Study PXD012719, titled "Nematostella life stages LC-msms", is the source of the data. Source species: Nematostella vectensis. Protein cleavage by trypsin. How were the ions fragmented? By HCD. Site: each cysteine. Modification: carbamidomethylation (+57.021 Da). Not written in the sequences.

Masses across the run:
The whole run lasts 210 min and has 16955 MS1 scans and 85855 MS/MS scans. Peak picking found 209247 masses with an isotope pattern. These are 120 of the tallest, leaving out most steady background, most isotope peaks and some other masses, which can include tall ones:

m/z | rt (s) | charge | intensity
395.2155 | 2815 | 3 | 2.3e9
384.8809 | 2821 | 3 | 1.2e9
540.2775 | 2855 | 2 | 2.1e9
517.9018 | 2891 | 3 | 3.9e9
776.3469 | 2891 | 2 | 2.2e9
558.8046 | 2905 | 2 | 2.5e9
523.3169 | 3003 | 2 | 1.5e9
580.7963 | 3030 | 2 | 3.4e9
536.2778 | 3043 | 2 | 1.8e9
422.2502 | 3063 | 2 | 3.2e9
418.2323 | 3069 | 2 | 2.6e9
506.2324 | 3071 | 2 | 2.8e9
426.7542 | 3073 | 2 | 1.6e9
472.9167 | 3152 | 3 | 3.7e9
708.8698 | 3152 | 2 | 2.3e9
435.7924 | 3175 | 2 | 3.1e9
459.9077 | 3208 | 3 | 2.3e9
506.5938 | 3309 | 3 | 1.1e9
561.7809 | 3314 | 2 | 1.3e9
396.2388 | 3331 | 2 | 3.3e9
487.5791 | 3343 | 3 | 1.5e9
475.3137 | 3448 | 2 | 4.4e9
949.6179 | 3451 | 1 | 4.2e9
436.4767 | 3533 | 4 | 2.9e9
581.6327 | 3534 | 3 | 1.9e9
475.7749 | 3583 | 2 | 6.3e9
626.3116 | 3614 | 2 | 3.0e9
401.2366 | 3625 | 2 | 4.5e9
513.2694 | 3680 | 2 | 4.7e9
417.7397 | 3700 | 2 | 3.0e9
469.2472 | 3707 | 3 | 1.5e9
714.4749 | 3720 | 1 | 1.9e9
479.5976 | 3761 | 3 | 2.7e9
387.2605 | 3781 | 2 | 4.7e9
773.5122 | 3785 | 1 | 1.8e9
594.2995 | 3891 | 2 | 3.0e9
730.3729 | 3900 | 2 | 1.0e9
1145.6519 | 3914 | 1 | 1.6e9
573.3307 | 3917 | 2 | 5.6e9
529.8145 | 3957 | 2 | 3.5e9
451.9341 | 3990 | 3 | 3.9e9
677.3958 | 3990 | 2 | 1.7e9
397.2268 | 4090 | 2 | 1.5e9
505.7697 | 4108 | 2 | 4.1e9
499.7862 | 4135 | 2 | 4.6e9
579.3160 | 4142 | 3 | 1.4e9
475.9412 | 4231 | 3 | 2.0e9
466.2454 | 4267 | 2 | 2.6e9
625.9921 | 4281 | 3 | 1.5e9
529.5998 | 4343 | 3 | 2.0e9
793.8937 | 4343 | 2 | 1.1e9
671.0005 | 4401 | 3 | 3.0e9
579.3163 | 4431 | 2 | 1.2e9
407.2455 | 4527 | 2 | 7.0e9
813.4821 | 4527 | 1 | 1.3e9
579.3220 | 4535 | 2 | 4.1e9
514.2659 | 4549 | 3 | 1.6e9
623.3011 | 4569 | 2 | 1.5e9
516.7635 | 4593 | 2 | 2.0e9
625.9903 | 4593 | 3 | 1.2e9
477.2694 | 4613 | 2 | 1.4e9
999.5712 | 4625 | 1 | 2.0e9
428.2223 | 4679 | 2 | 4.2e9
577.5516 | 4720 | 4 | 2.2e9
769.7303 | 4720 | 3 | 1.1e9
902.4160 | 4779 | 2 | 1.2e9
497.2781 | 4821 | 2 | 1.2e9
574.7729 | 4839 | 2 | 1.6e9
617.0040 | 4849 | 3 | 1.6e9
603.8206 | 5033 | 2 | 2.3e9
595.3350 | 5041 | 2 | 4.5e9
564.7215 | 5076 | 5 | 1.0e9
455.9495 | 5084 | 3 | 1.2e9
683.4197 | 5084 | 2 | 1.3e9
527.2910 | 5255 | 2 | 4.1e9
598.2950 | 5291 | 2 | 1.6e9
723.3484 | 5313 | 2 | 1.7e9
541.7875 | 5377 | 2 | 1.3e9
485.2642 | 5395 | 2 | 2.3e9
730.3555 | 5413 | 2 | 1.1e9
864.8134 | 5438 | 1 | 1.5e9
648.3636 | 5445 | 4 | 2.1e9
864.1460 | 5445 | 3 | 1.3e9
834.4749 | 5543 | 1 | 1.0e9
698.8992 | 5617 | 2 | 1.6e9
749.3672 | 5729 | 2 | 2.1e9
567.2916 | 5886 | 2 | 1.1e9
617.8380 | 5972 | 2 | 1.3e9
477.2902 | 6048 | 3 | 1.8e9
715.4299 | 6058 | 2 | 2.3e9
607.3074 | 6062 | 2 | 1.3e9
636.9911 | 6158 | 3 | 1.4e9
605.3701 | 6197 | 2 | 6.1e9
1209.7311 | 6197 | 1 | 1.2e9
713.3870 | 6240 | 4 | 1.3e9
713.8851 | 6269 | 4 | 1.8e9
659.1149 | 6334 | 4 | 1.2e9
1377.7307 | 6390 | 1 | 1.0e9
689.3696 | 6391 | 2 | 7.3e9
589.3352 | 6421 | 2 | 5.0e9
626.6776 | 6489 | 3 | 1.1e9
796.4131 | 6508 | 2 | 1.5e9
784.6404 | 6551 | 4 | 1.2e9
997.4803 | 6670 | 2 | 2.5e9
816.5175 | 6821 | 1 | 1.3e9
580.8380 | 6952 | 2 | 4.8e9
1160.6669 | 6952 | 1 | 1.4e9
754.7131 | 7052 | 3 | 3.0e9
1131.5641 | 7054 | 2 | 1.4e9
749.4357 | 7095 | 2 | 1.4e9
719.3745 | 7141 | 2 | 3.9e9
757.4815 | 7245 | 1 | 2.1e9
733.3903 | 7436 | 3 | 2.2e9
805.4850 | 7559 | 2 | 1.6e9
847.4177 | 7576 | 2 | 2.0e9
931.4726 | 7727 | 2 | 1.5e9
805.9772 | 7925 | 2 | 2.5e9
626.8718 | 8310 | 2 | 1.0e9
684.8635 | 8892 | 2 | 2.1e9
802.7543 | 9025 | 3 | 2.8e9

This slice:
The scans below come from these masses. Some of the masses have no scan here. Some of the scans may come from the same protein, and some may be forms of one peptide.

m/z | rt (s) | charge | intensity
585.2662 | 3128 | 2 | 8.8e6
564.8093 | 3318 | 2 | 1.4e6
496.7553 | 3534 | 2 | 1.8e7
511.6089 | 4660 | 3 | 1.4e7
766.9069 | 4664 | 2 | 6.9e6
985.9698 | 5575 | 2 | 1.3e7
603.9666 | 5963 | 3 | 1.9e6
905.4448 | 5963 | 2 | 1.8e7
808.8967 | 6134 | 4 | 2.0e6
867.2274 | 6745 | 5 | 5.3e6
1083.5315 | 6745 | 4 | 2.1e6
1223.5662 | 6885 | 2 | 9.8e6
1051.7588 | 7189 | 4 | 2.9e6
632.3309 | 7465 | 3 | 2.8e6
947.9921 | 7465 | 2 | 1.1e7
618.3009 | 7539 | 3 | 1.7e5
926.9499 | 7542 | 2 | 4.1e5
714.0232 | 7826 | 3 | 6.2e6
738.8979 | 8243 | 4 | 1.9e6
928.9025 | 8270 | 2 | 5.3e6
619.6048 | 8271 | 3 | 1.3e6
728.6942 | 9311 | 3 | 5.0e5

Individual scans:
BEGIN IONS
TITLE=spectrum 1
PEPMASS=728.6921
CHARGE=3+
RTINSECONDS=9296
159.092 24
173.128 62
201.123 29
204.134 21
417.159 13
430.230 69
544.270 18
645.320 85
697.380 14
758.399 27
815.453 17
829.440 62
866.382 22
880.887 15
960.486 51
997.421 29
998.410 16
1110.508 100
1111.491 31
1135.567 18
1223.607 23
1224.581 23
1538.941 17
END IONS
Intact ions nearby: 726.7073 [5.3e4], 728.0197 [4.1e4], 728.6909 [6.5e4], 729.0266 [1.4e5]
Proposed peptides: {"(+27.99)-EGWLAEHM(+15.99)LIMALTNPEGK": 0.70}
Source protein: phosphoenolpyruvate carboxykinase (GTP) (NEMVEDRAFT_v1g103590, A7S418), if the peptide is right
Annotated peaks: imm W 159.092, y2 204.134, y4 430.230, y5 544.270, y6 645.320, y7 758.399, y8 829.440, y9 960.486, b8 998.410, b9 1111.491, b10 1224.581

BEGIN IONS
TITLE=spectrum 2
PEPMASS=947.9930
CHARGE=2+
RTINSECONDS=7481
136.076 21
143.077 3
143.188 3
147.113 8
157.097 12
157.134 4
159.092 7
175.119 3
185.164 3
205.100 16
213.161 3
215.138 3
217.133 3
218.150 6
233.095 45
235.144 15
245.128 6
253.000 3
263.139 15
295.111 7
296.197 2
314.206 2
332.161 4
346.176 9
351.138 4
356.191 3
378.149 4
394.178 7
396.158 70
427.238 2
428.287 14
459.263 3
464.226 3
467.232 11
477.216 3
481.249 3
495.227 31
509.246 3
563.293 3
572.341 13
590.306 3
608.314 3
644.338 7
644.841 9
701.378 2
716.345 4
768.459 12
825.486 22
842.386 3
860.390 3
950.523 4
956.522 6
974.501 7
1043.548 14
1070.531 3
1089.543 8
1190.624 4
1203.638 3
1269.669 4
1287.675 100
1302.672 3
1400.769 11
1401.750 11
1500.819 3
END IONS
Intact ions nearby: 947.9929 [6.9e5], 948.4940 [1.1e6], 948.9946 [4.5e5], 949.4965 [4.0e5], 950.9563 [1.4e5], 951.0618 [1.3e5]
Proposed peptides: {"TMYVLPFSMGPVGSPIAK": 0.99}
Source protein: phosphoenolpyruvate carboxykinase (GTP) (NEMVEDRAFT_v1g103590, A7S418)
Annotated peaks: imm Y 136.076, y1 147.113, internal VG 157.097, internal VL-CO 185.164, a2 205.100, internal VL 213.161, internal PF-CO 217.133, y2 218.150, b2 233.095, internal YV-CO 235.144, internal PF 245.128, internal YV 263.139, internal MY 295.111, y3-NH3 314.206, internal PFS 332.161, b3-H2O 378.149, internal MYV 394.178, b3 396.158, y4 428.287, a4 467.232, b4-H2O 477.216, b4 495.227, y6 572.341, b5-H2O 590.306, b5 608.314, y13++ 644.338, y13++ M+1 644.841, y8 768.459, y9 825.486, y10 956.522, y11 1043.548, y12 1190.624, y13-H2O 1269.669, y13 1287.675, y14 1400.769

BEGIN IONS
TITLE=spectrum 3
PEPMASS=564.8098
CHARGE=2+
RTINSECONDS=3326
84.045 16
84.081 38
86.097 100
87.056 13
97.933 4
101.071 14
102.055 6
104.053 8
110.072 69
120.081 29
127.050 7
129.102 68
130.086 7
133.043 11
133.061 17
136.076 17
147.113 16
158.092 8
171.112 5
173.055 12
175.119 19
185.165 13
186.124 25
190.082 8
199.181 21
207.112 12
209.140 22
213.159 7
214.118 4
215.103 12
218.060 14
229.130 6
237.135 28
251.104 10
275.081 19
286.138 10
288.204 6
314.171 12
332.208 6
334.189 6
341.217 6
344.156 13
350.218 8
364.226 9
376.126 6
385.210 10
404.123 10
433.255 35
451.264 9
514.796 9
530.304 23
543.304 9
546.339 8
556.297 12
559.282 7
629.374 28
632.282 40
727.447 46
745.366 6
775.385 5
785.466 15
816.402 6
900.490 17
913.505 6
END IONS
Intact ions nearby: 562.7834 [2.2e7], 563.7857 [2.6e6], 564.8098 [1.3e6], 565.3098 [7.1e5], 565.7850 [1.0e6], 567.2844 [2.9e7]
Proposed peptides: {"(+43.01)-GKDGVVGQLGR": 0.85}
Source protein: phosphoenolpyruvate carboxykinase (GTP) (NEMVEDRAFT_v1g103590, A7S418)
Annotated peaks: imm Q-NH3 84.045, imm K-NH3 84.081, imm L/I 86.097, imm Q 101.071, y1-NH3 158.092, y1 175.119, b2 229.130, b3 344.156, y10++ 514.796, y5 530.304, precursor-NH3++ 556.297, y6 629.374, y8 785.466, y9 900.490

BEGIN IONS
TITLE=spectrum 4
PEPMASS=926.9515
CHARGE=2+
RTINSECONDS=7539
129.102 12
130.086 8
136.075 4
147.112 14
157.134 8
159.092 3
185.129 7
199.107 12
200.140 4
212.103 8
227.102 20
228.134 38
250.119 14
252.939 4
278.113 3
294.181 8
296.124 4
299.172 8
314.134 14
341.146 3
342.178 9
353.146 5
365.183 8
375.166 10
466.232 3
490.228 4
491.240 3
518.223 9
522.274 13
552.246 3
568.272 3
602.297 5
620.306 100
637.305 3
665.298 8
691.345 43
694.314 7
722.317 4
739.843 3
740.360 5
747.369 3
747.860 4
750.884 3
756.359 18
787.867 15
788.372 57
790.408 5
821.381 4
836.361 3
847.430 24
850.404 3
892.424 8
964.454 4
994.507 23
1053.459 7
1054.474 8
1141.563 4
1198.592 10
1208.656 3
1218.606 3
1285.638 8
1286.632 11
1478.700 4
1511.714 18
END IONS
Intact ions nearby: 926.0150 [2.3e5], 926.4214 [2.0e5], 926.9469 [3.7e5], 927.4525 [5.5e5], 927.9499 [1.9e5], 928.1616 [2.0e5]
Proposed peptides: {"(+43.01)-AINPESGFFGVAPGTSMK": 0.85}
Source protein: phosphoenolpyruvate carboxykinase (GTP) (NEMVEDRAFT_v1g103590, A7S418)
Annotated peaks: y1-H2O 129.102, y1-NH3 130.086, y1 147.112, internal PE-CO 199.107, a2 200.140, internal NP 212.103, internal PE 227.102, b2 228.134, internal PES-H2O 296.124, internal PES 314.134, internal NPE 341.146, b3 342.178, y3 365.183, y4 466.232, internal PESGF 518.223, b5 568.272, y6-H2O 602.297, y6 620.306, b6-H2O 637.305, y7 691.345, b7-H2O 694.314, y15-H2O++ 747.369, y15-NH3++ 747.860, y15++ 756.359, y8 790.408, y9 847.430, y10 994.507, y11 1141.563, y12 1198.592, y13 1285.638, y13 M+1 1286.632, y15 1511.714

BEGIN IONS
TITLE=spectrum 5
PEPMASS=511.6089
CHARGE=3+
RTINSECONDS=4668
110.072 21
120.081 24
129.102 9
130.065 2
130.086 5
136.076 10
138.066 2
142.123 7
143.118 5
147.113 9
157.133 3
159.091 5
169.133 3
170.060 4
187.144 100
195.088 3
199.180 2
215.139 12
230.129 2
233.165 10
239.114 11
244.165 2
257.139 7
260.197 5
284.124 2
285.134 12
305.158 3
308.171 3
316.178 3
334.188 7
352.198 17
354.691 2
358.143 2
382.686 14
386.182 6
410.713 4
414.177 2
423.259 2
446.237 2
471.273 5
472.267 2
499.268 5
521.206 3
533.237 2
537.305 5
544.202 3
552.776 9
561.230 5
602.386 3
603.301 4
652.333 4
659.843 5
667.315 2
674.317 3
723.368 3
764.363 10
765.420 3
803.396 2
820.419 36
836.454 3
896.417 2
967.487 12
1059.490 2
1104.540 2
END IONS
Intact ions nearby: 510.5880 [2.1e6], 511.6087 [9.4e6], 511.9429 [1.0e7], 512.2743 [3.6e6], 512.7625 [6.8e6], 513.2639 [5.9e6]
Proposed peptides: {"TIITHFPADNYIK": 0.99}
Source protein: phosphoenolpyruvate carboxykinase (GTP) (NEMVEDRAFT_v1g103590, A7S418)
Annotated peaks: imm H 110.072, imm F 120.081, y1-H2O 129.102, y1-NH3 130.086, imm Y 136.076, y1 147.113, a2 187.144, b2 215.139, internal TH 239.114, internal HF-CO 257.139, y2 260.197, internal PAD 284.124, internal HF 285.134, internal ITH-H2O 334.188, internal ITH 352.198, internal THF 386.182, y7++ 410.713, y3 423.259, internal ITHF 499.268, y4 537.305, y9++ 552.776, internal PADNY 561.230, y10++ 603.301, y5 652.333, y11++ 659.843, internal PADNYI 674.317, y6 723.368, y7-NH3 803.396, y7 820.419, y8 967.487, y9 1104.540

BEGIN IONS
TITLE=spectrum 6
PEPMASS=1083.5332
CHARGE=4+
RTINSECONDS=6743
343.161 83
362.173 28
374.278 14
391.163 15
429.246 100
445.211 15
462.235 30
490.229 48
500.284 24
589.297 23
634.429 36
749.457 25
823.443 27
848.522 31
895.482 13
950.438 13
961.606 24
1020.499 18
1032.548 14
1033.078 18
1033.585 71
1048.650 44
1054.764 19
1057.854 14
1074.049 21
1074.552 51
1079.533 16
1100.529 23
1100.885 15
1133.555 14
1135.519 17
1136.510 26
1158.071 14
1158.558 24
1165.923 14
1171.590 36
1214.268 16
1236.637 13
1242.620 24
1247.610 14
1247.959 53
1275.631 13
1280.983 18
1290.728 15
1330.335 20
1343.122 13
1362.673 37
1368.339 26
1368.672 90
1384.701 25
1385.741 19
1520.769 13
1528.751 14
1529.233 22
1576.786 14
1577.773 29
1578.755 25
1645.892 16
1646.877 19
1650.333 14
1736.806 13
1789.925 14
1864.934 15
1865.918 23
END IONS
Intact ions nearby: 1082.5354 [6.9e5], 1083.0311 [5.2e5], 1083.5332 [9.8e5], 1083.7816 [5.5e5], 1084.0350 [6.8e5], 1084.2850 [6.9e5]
Proposed peptides: {"VQDFVTENVELCQPDKIHICDGSPEENQSLVDFLVKK isolated at M+1": 0.98}
Source protein: phosphoenolpyruvate carboxykinase (GTP) (NEMVEDRAFT_v1g103590, A7S418)
Annotated peaks: b3 343.161, internal DFV 362.173, y3 374.278, internal QDF 391.163, a4 462.235, b4 490.229, b5 589.297, y5 634.429, y6 749.457, y14++ 823.443, y7 848.522, y16++ 895.482, y8 961.606, y9 1048.650, b19++ 1133.555, y20++ 1158.071, y31+++ 1214.268, y32+++ 1247.959, y33+++ 1280.983, y11 1290.728, b23++ 1343.122, y35+++ 1368.339, y35+++ M+1 1368.672, y24++ 1384.701, y26++ 1528.751, y27-NH3++ 1576.786, y14 1645.892, y16 1789.925

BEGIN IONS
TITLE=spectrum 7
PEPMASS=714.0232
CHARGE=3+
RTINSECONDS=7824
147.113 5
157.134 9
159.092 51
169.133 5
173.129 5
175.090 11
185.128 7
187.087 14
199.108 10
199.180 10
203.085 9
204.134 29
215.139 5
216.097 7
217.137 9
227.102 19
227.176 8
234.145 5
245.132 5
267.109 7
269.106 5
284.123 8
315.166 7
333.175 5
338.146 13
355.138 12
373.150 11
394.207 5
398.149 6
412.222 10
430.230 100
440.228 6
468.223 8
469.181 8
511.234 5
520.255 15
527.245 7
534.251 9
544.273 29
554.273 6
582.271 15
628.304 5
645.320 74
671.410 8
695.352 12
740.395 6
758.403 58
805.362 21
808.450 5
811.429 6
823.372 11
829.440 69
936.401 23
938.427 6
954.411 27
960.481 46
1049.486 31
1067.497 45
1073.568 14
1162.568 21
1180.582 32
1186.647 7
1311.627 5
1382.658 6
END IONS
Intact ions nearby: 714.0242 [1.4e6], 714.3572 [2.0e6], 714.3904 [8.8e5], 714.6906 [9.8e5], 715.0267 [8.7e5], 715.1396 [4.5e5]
Proposed peptides: {"EGWLAEHMLIMALTNPEGK": 0.99}
Source protein: phosphoenolpyruvate carboxykinase (GTP) (NEMVEDRAFT_v1g103590, A7S418)
Annotated peaks: y1 147.113, internal LA-CO 157.134, imm W 159.092, internal MA-CO 175.090, internal LA 185.128, internal PE-CO 199.108, internal LI-CO 199.180, internal MA 203.085, y2 204.134, internal LT 215.139, internal TN 216.097, internal ML-CO 217.137, internal PE 227.102, internal LI 227.176, internal ML 245.132, internal EH 267.109, internal HM 269.106, internal PEG 284.123, y3-H2O 315.166, y3 333.175, internal AEH 338.146, b3-H2O 355.138, b3 373.150, internal EHM 398.149, y4-H2O 412.222, y4 430.230, b4-H2O 468.223, internal EHML 511.234, y5-NH3 527.245, b9++ 534.251, y5 544.273, y6 645.320, y7-H2O 740.395, y7 758.403, b7-H2O 805.362, y8-H2O 811.429, b7 823.372, y8 829.440, b8-H2O 936.401, b8 954.411, y9 960.481, b9-H2O 1049.486, b9 1067.497, y10 1073.568, b10-H2O 1162.568, b10 1180.582, y11 1186.647, b11 1311.627, b12 1382.658

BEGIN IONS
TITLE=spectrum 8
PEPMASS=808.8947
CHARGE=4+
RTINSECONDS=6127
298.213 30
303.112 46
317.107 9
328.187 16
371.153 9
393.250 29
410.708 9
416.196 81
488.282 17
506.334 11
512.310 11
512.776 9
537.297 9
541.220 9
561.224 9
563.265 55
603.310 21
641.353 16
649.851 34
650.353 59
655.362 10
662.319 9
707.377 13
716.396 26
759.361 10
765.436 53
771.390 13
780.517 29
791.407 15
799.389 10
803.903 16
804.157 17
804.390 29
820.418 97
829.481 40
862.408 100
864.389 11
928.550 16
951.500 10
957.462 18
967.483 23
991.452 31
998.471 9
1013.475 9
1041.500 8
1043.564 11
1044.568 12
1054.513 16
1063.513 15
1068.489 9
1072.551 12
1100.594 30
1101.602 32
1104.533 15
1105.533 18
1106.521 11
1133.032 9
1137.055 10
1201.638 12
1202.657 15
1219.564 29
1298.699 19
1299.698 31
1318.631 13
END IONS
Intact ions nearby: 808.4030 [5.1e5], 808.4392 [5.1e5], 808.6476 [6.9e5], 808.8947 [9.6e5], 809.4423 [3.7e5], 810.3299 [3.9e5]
Proposed peptides: {"EGEKDVLWPCDPDRTIITHFPADNYIK isolated at M+3": 0.90}
Source protein: phosphoenolpyruvate carboxykinase (GTP) (NEMVEDRAFT_v1g103590, A7S418)
Annotated peaks: internal DVL 328.187, y7++ 410.708, y4 537.297, b5-H2O 541.220, y10++ 603.310, y12-H2O++ 707.377, y12++ 716.396, b7 771.390, precursor-NH3++++ 803.903, precursor-NH3++++ M+1 804.157, y7 820.418, b8 957.462, y8 967.483, b9 1054.513, b18++ 1063.513, y9 1104.533, y9 M+1 1105.533, y19++ 1137.055

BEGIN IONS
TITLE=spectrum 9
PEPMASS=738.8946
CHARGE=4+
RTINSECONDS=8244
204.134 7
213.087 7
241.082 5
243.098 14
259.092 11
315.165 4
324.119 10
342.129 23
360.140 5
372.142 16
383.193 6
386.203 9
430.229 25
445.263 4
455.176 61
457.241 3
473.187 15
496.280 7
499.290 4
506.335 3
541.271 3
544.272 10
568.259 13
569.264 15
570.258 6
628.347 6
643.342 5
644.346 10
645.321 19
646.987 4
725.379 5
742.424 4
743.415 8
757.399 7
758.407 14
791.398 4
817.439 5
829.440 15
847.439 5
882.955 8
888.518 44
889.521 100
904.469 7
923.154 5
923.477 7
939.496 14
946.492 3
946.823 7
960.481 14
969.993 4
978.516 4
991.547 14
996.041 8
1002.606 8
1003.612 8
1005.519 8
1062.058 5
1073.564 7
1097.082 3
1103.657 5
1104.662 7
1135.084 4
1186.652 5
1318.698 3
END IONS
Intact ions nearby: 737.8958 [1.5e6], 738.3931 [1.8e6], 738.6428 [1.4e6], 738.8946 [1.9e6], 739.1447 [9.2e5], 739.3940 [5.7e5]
Proposed peptides: {"IASNIALKEGWLAEHMLIMALTNPEGK isolated at M+2": 0.99}
Source protein: phosphoenolpyruvate carboxykinase (GTP) (NEMVEDRAFT_v1g103590, A7S418)
Annotated peaks: y2 204.134, y3-H2O 315.165, b4 386.203, y4 430.229, b5 499.290, y5 544.272, y6 645.321, y7 758.407, b15++ 817.439, y8 829.440, b16++ 882.955, b17++ 939.496, y26+++ 946.492, y26+++ M+1 946.823, y9 960.481, b18++ 996.041, y10 1073.564, b20++ 1097.082, y11 1186.652

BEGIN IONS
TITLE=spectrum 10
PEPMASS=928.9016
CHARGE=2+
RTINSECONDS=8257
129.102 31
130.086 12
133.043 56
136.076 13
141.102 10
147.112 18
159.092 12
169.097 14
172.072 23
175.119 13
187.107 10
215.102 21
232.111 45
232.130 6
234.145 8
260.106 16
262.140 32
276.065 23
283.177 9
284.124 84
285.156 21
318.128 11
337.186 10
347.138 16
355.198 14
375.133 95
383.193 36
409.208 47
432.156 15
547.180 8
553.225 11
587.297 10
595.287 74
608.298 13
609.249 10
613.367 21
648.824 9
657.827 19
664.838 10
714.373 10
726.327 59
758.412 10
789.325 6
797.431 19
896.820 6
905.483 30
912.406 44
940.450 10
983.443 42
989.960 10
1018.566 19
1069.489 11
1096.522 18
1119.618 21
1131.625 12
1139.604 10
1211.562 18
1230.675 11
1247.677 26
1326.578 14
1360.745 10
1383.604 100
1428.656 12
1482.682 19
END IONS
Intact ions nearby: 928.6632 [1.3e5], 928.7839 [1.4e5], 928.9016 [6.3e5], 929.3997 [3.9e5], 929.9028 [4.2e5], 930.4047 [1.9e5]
Proposed peptides: {"VDCVGDDIAWMWFDK": 0.99}
Source protein: phosphoenolpyruvate carboxykinase (GTP) (NEMVEDRAFT_v1g103590, A7S418)
Annotated peaks: y1-H2O 129.102, y1-NH3 130.086, imm C(cam) 133.043, y1 147.112, imm W 159.092, a2 187.107, b2 215.102, internal CV-CO 232.111, internal CV 260.106, y2 262.140, internal DC 276.065, internal WM 318.128, a3 347.138, b3 375.133, y3 409.208, internal DCVG 432.156, y4 595.287, y5 726.327, y6 912.406, y7 983.443, y8 1096.522, y9 1211.562, y10 1326.578, y11 1383.604, y12 1482.682

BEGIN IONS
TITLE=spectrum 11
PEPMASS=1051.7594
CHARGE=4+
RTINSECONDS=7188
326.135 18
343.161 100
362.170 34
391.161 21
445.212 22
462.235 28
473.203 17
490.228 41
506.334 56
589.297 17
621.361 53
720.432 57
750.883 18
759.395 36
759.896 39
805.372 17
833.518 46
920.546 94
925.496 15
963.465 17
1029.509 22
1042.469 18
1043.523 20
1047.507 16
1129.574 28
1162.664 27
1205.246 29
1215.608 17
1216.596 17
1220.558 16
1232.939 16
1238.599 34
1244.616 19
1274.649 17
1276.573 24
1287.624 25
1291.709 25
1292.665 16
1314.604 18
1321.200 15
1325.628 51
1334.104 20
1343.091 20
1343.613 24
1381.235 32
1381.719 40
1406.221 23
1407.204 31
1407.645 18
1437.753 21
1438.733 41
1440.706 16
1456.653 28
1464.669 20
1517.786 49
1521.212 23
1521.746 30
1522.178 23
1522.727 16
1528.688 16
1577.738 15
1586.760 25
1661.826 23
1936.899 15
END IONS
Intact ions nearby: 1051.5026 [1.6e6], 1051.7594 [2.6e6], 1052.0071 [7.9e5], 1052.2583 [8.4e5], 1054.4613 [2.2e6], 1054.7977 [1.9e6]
Proposed peptides: {"VQDFVTENVELCQPDKIHICDGSPEENQSLVDFLVK isolated at M+2": 0.55, "VQDFVTEN(+0.98)VELCQPDKIHICDGSPEENQSLVDFLVK isolated at M+1": 0.25, "VQDFVTENVELCQ(+0.98)PDKIHICDGSPEENQSLVDFLVK isolated at M+1": 0.10}
Deamidation and a 13C precursor both add about 1 Da.
Source protein: phosphoenolpyruvate carboxykinase (GTP) (NEMVEDRAFT_v1g103590, A7S418)
Annotated peaks for the first candidate: b3-NH3 326.135, b3 343.161, internal DFV 362.170, internal QDF 391.161, a4 462.235, b4-NH3 473.203, b4 490.228, y4 506.334, b5 589.297, y5 621.361, y6 720.432, y13-NH3++ 750.883, y13++ 759.395, y13++ M+1 759.896, y7 833.518, y8 920.546, y10 1162.664, y31+++ 1205.246, b11 1274.649, y11 1291.709, y34+++ 1325.628, b23-H2O++ 1334.104, y25++ 1464.669, y13 1517.786, y26++ 1521.212, b27++ 1577.738, y15 1661.826, y17 1936.899

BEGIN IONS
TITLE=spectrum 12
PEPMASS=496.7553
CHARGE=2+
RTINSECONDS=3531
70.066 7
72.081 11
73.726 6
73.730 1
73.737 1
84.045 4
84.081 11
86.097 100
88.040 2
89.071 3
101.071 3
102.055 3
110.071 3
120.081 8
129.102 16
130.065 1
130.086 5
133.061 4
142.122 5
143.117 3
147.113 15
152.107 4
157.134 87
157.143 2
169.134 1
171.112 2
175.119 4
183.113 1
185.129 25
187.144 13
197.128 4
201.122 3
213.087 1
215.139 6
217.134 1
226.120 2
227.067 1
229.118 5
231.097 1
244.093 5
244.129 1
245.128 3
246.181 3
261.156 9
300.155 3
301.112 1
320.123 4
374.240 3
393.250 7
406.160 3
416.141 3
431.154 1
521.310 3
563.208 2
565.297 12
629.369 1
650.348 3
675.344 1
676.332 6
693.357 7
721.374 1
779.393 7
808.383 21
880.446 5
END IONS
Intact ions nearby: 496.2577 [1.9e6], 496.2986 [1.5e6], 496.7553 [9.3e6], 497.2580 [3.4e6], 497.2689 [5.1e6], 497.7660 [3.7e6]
Proposed peptides: {"ALDQGDFVK": 0.99}
Source protein: phosphoenolpyruvate carboxykinase (GTP) (NEMVEDRAFT_v1g103590, A7S418)
Annotated peaks: imm V 72.081, imm Q-NH3 84.045, imm K-NH3 84.081, imm L/I 86.097, imm D 88.040, imm Q 101.071, imm F 120.081, y1-H2O 129.102, y1-NH3 130.086, y1 147.113, a2 157.134, b2 185.129, internal LD-CO 201.122, internal LD 229.118, internal DQ 244.093, y2 246.181, b3 300.155, internal DQG 301.112, internal GDF 320.123, y3 393.250, internal DQGD 416.141, y5 565.297, y6-H2O 675.344, y6-NH3 676.332, y6 693.357, y7 808.383

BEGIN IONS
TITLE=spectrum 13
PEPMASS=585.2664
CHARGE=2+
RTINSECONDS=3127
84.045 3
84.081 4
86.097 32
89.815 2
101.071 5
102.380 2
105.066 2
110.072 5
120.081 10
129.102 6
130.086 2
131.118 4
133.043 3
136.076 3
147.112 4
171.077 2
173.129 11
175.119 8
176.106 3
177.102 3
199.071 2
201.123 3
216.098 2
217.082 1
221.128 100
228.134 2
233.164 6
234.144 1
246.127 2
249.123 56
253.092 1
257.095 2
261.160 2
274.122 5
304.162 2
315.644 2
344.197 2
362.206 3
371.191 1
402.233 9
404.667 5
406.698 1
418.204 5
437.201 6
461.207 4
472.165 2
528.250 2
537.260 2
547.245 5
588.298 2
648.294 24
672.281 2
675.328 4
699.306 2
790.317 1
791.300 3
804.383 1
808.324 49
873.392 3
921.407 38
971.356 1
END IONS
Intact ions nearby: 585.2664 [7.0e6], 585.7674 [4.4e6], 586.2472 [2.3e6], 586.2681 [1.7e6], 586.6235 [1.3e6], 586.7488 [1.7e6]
Proposed peptides: {"TFICTENER": 0.99}
Source protein: phosphoenolpyruvate carboxykinase (GTP) (NEMVEDRAFT_v1g103590, A7S418)
Annotated peaks: imm E-H2O 84.045, imm L/I 86.097, imm F 120.081, imm C(cam) 133.043, y1 175.119, a2 221.128, internal FI-CO 233.164, internal IC-CO 246.127, b2 249.123, internal FI 261.160, internal IC 274.122, y2 304.162, y5-H2O++ 315.644, b3-H2O 344.197, b3 362.206, y6++ 404.667, y3 418.204, y7++ 461.207, y4 547.245, y5 648.294, y6-H2O 790.317, y6-NH3 791.300, y6 808.324, y7 921.407

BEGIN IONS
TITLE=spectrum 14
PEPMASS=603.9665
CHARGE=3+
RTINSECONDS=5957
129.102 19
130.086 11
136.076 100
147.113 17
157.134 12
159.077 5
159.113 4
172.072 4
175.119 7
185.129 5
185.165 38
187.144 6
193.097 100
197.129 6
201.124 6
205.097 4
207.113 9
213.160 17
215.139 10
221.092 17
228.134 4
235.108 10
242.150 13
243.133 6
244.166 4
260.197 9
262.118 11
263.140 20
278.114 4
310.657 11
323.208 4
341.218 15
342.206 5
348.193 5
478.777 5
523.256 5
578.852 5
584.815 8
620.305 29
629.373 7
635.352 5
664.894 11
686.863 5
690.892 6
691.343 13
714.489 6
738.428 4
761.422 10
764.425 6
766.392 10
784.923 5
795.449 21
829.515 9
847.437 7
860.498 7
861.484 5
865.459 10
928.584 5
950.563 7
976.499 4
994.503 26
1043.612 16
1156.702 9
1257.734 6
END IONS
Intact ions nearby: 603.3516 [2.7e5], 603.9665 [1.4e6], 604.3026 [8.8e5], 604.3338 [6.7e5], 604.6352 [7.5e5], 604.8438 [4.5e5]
Relative to scan 4, the neutral mass is about 43.01 Da lighter. Shared peaks include that scan's y1, y6, y7, y9 and y10. Moved by the same mass: that scan's b2 to 185.129.
Proposed peptides: {"AINPESGFFGVAPGTSMK": 0.90}
Source protein: phosphoenolpyruvate carboxykinase (GTP) (NEMVEDRAFT_v1g103590, A7S418)
Annotated peaks: y1-H2O 129.102, y1-NH3 130.086, y1 147.113, a2 157.134, b2 185.129, y6++ 310.657, y5 523.256, y6 620.305, y7 691.343, y9 847.437, y10-H2O 976.499, y10 994.503

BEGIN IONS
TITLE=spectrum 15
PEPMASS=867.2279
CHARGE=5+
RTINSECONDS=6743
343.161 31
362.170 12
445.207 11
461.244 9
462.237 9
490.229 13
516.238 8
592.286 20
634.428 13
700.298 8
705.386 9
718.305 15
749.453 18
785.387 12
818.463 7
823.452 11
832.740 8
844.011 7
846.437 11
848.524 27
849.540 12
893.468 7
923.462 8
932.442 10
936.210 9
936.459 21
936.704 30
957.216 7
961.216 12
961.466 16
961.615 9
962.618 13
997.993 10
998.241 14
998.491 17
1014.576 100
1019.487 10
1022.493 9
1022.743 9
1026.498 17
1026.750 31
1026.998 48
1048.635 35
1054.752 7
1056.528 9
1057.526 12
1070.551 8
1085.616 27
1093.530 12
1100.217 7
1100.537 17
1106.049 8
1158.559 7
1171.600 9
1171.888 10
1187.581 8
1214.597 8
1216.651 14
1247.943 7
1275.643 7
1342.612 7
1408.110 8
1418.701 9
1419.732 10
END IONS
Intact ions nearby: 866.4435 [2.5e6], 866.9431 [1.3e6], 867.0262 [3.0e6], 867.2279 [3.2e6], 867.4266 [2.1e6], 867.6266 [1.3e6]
Proposed peptides: {"VQDFVTENVELCQPDKIHICDGSPEENQSLVDFLVKK isolated at M+2": 0.80}
Source protein: phosphoenolpyruvate carboxykinase (GTP) (NEMVEDRAFT_v1g103590, A7S418), if the peptide is right
Annotated peaks: b3 343.161, internal DFV 362.170, a4 462.237, b4 490.229, y5 634.428, y6 749.453, y14++ 823.452, y7 848.524, y24+++ 923.462, y8 961.615, y8 M+1 962.618, y26+++ 1019.487, y9 1048.635, y28+++ 1100.217, y21++ 1214.597, y32+++ 1247.943

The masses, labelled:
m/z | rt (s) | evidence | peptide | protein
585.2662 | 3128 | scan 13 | TFICTENER | phosphoenolpyruvate carboxykinase (GTP) (A7S418)
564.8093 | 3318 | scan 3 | (+43.01)-GKDGVVGQLGR | phosphoenolpyruvate carboxykinase (GTP) (A7S418)
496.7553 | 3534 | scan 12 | ALDQGDFVK | phosphoenolpyruvate carboxykinase (GTP) (A7S418)
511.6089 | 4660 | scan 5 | TIITHFPADNYIK | phosphoenolpyruvate carboxykinase (GTP) (A7S418)
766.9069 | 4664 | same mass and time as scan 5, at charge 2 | TIITHFPADNYIK | phosphoenolpyruvate carboxykinase (GTP) (A7S418)
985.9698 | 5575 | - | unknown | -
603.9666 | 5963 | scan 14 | AINPESGFFGVAPGTSMK | phosphoenolpyruvate carboxykinase (GTP) (A7S418)
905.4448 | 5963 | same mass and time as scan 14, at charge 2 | AINPESGFFGVAPGTSMK | phosphoenolpyruvate carboxykinase (GTP) (A7S418)
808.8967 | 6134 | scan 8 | EGEKDVLWPCDPDRTIITHFPADNYIK isolated at M+3 | phosphoenolpyruvate carboxykinase (GTP) (A7S418)
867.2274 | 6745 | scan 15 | VQDFVTENVELCQPDKIHICDGSPEENQSLVDFLVKK isolated at M+2 (uncertain) | phosphoenolpyruvate carboxykinase (GTP) (A7S418), if the peptide is right
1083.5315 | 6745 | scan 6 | VQDFVTENVELCQPDKIHICDGSPEENQSLVDFLVKK isolated at M+1 | phosphoenolpyruvate carboxykinase (GTP) (A7S418)
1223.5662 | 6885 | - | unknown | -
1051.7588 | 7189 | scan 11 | VQDFVTENVELCQPDKIHICDGSPEENQSLVDFLVK isolated at M+2 (uncertain) | phosphoenolpyruvate carboxykinase (GTP) (A7S418)
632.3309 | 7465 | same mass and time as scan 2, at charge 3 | TMYVLPFSMGPVGSPIAK | phosphoenolpyruvate carboxykinase (GTP) (A7S418)
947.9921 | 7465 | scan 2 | TMYVLPFSMGPVGSPIAK | phosphoenolpyruvate carboxykinase (GTP) (A7S418)
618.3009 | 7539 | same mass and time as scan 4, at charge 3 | (+43.01)-AINPESGFFGVAPGTSMK | phosphoenolpyruvate carboxykinase (GTP) (A7S418)
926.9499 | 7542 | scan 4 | (+43.01)-AINPESGFFGVAPGTSMK | phosphoenolpyruvate carboxykinase (GTP) (A7S418)
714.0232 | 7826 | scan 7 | EGWLAEHMLIMALTNPEGK | phosphoenolpyruvate carboxykinase (GTP) (A7S418)
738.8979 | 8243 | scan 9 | IASNIALKEGWLAEHMLIMALTNPEGK isolated at M+2 | phosphoenolpyruvate carboxykinase (GTP) (A7S418)
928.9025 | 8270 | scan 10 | VDCVGDDIAWMWFDK | phosphoenolpyruvate carboxykinase (GTP) (A7S418)
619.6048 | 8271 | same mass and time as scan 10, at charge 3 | VDCVGDDIAWMWFDK | phosphoenolpyruvate carboxykinase (GTP) (A7S418)
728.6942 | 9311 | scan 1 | (+27.99)-EGWLAEHM(+15.99)LIMALTNPEGK (uncertain) | phosphoenolpyruvate carboxykinase (GTP) (A7S418), if the peptide is right

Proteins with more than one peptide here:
- Scans 2, 3, 4, 5, 6, 7, 8, 9, 10, 11, 12, 13 and 14: 12 peptides of phosphoenolpyruvate carboxykinase (GTP) (NEMVEDRAFT_v1g103590, A7S418). These scans cover residues 20-56, 85-93, 102-112, 135-152, 180-188, 199-225, 246-272, 301-315 and 321-338 of its 622 residues. Scans 1 and 15 may belong here too.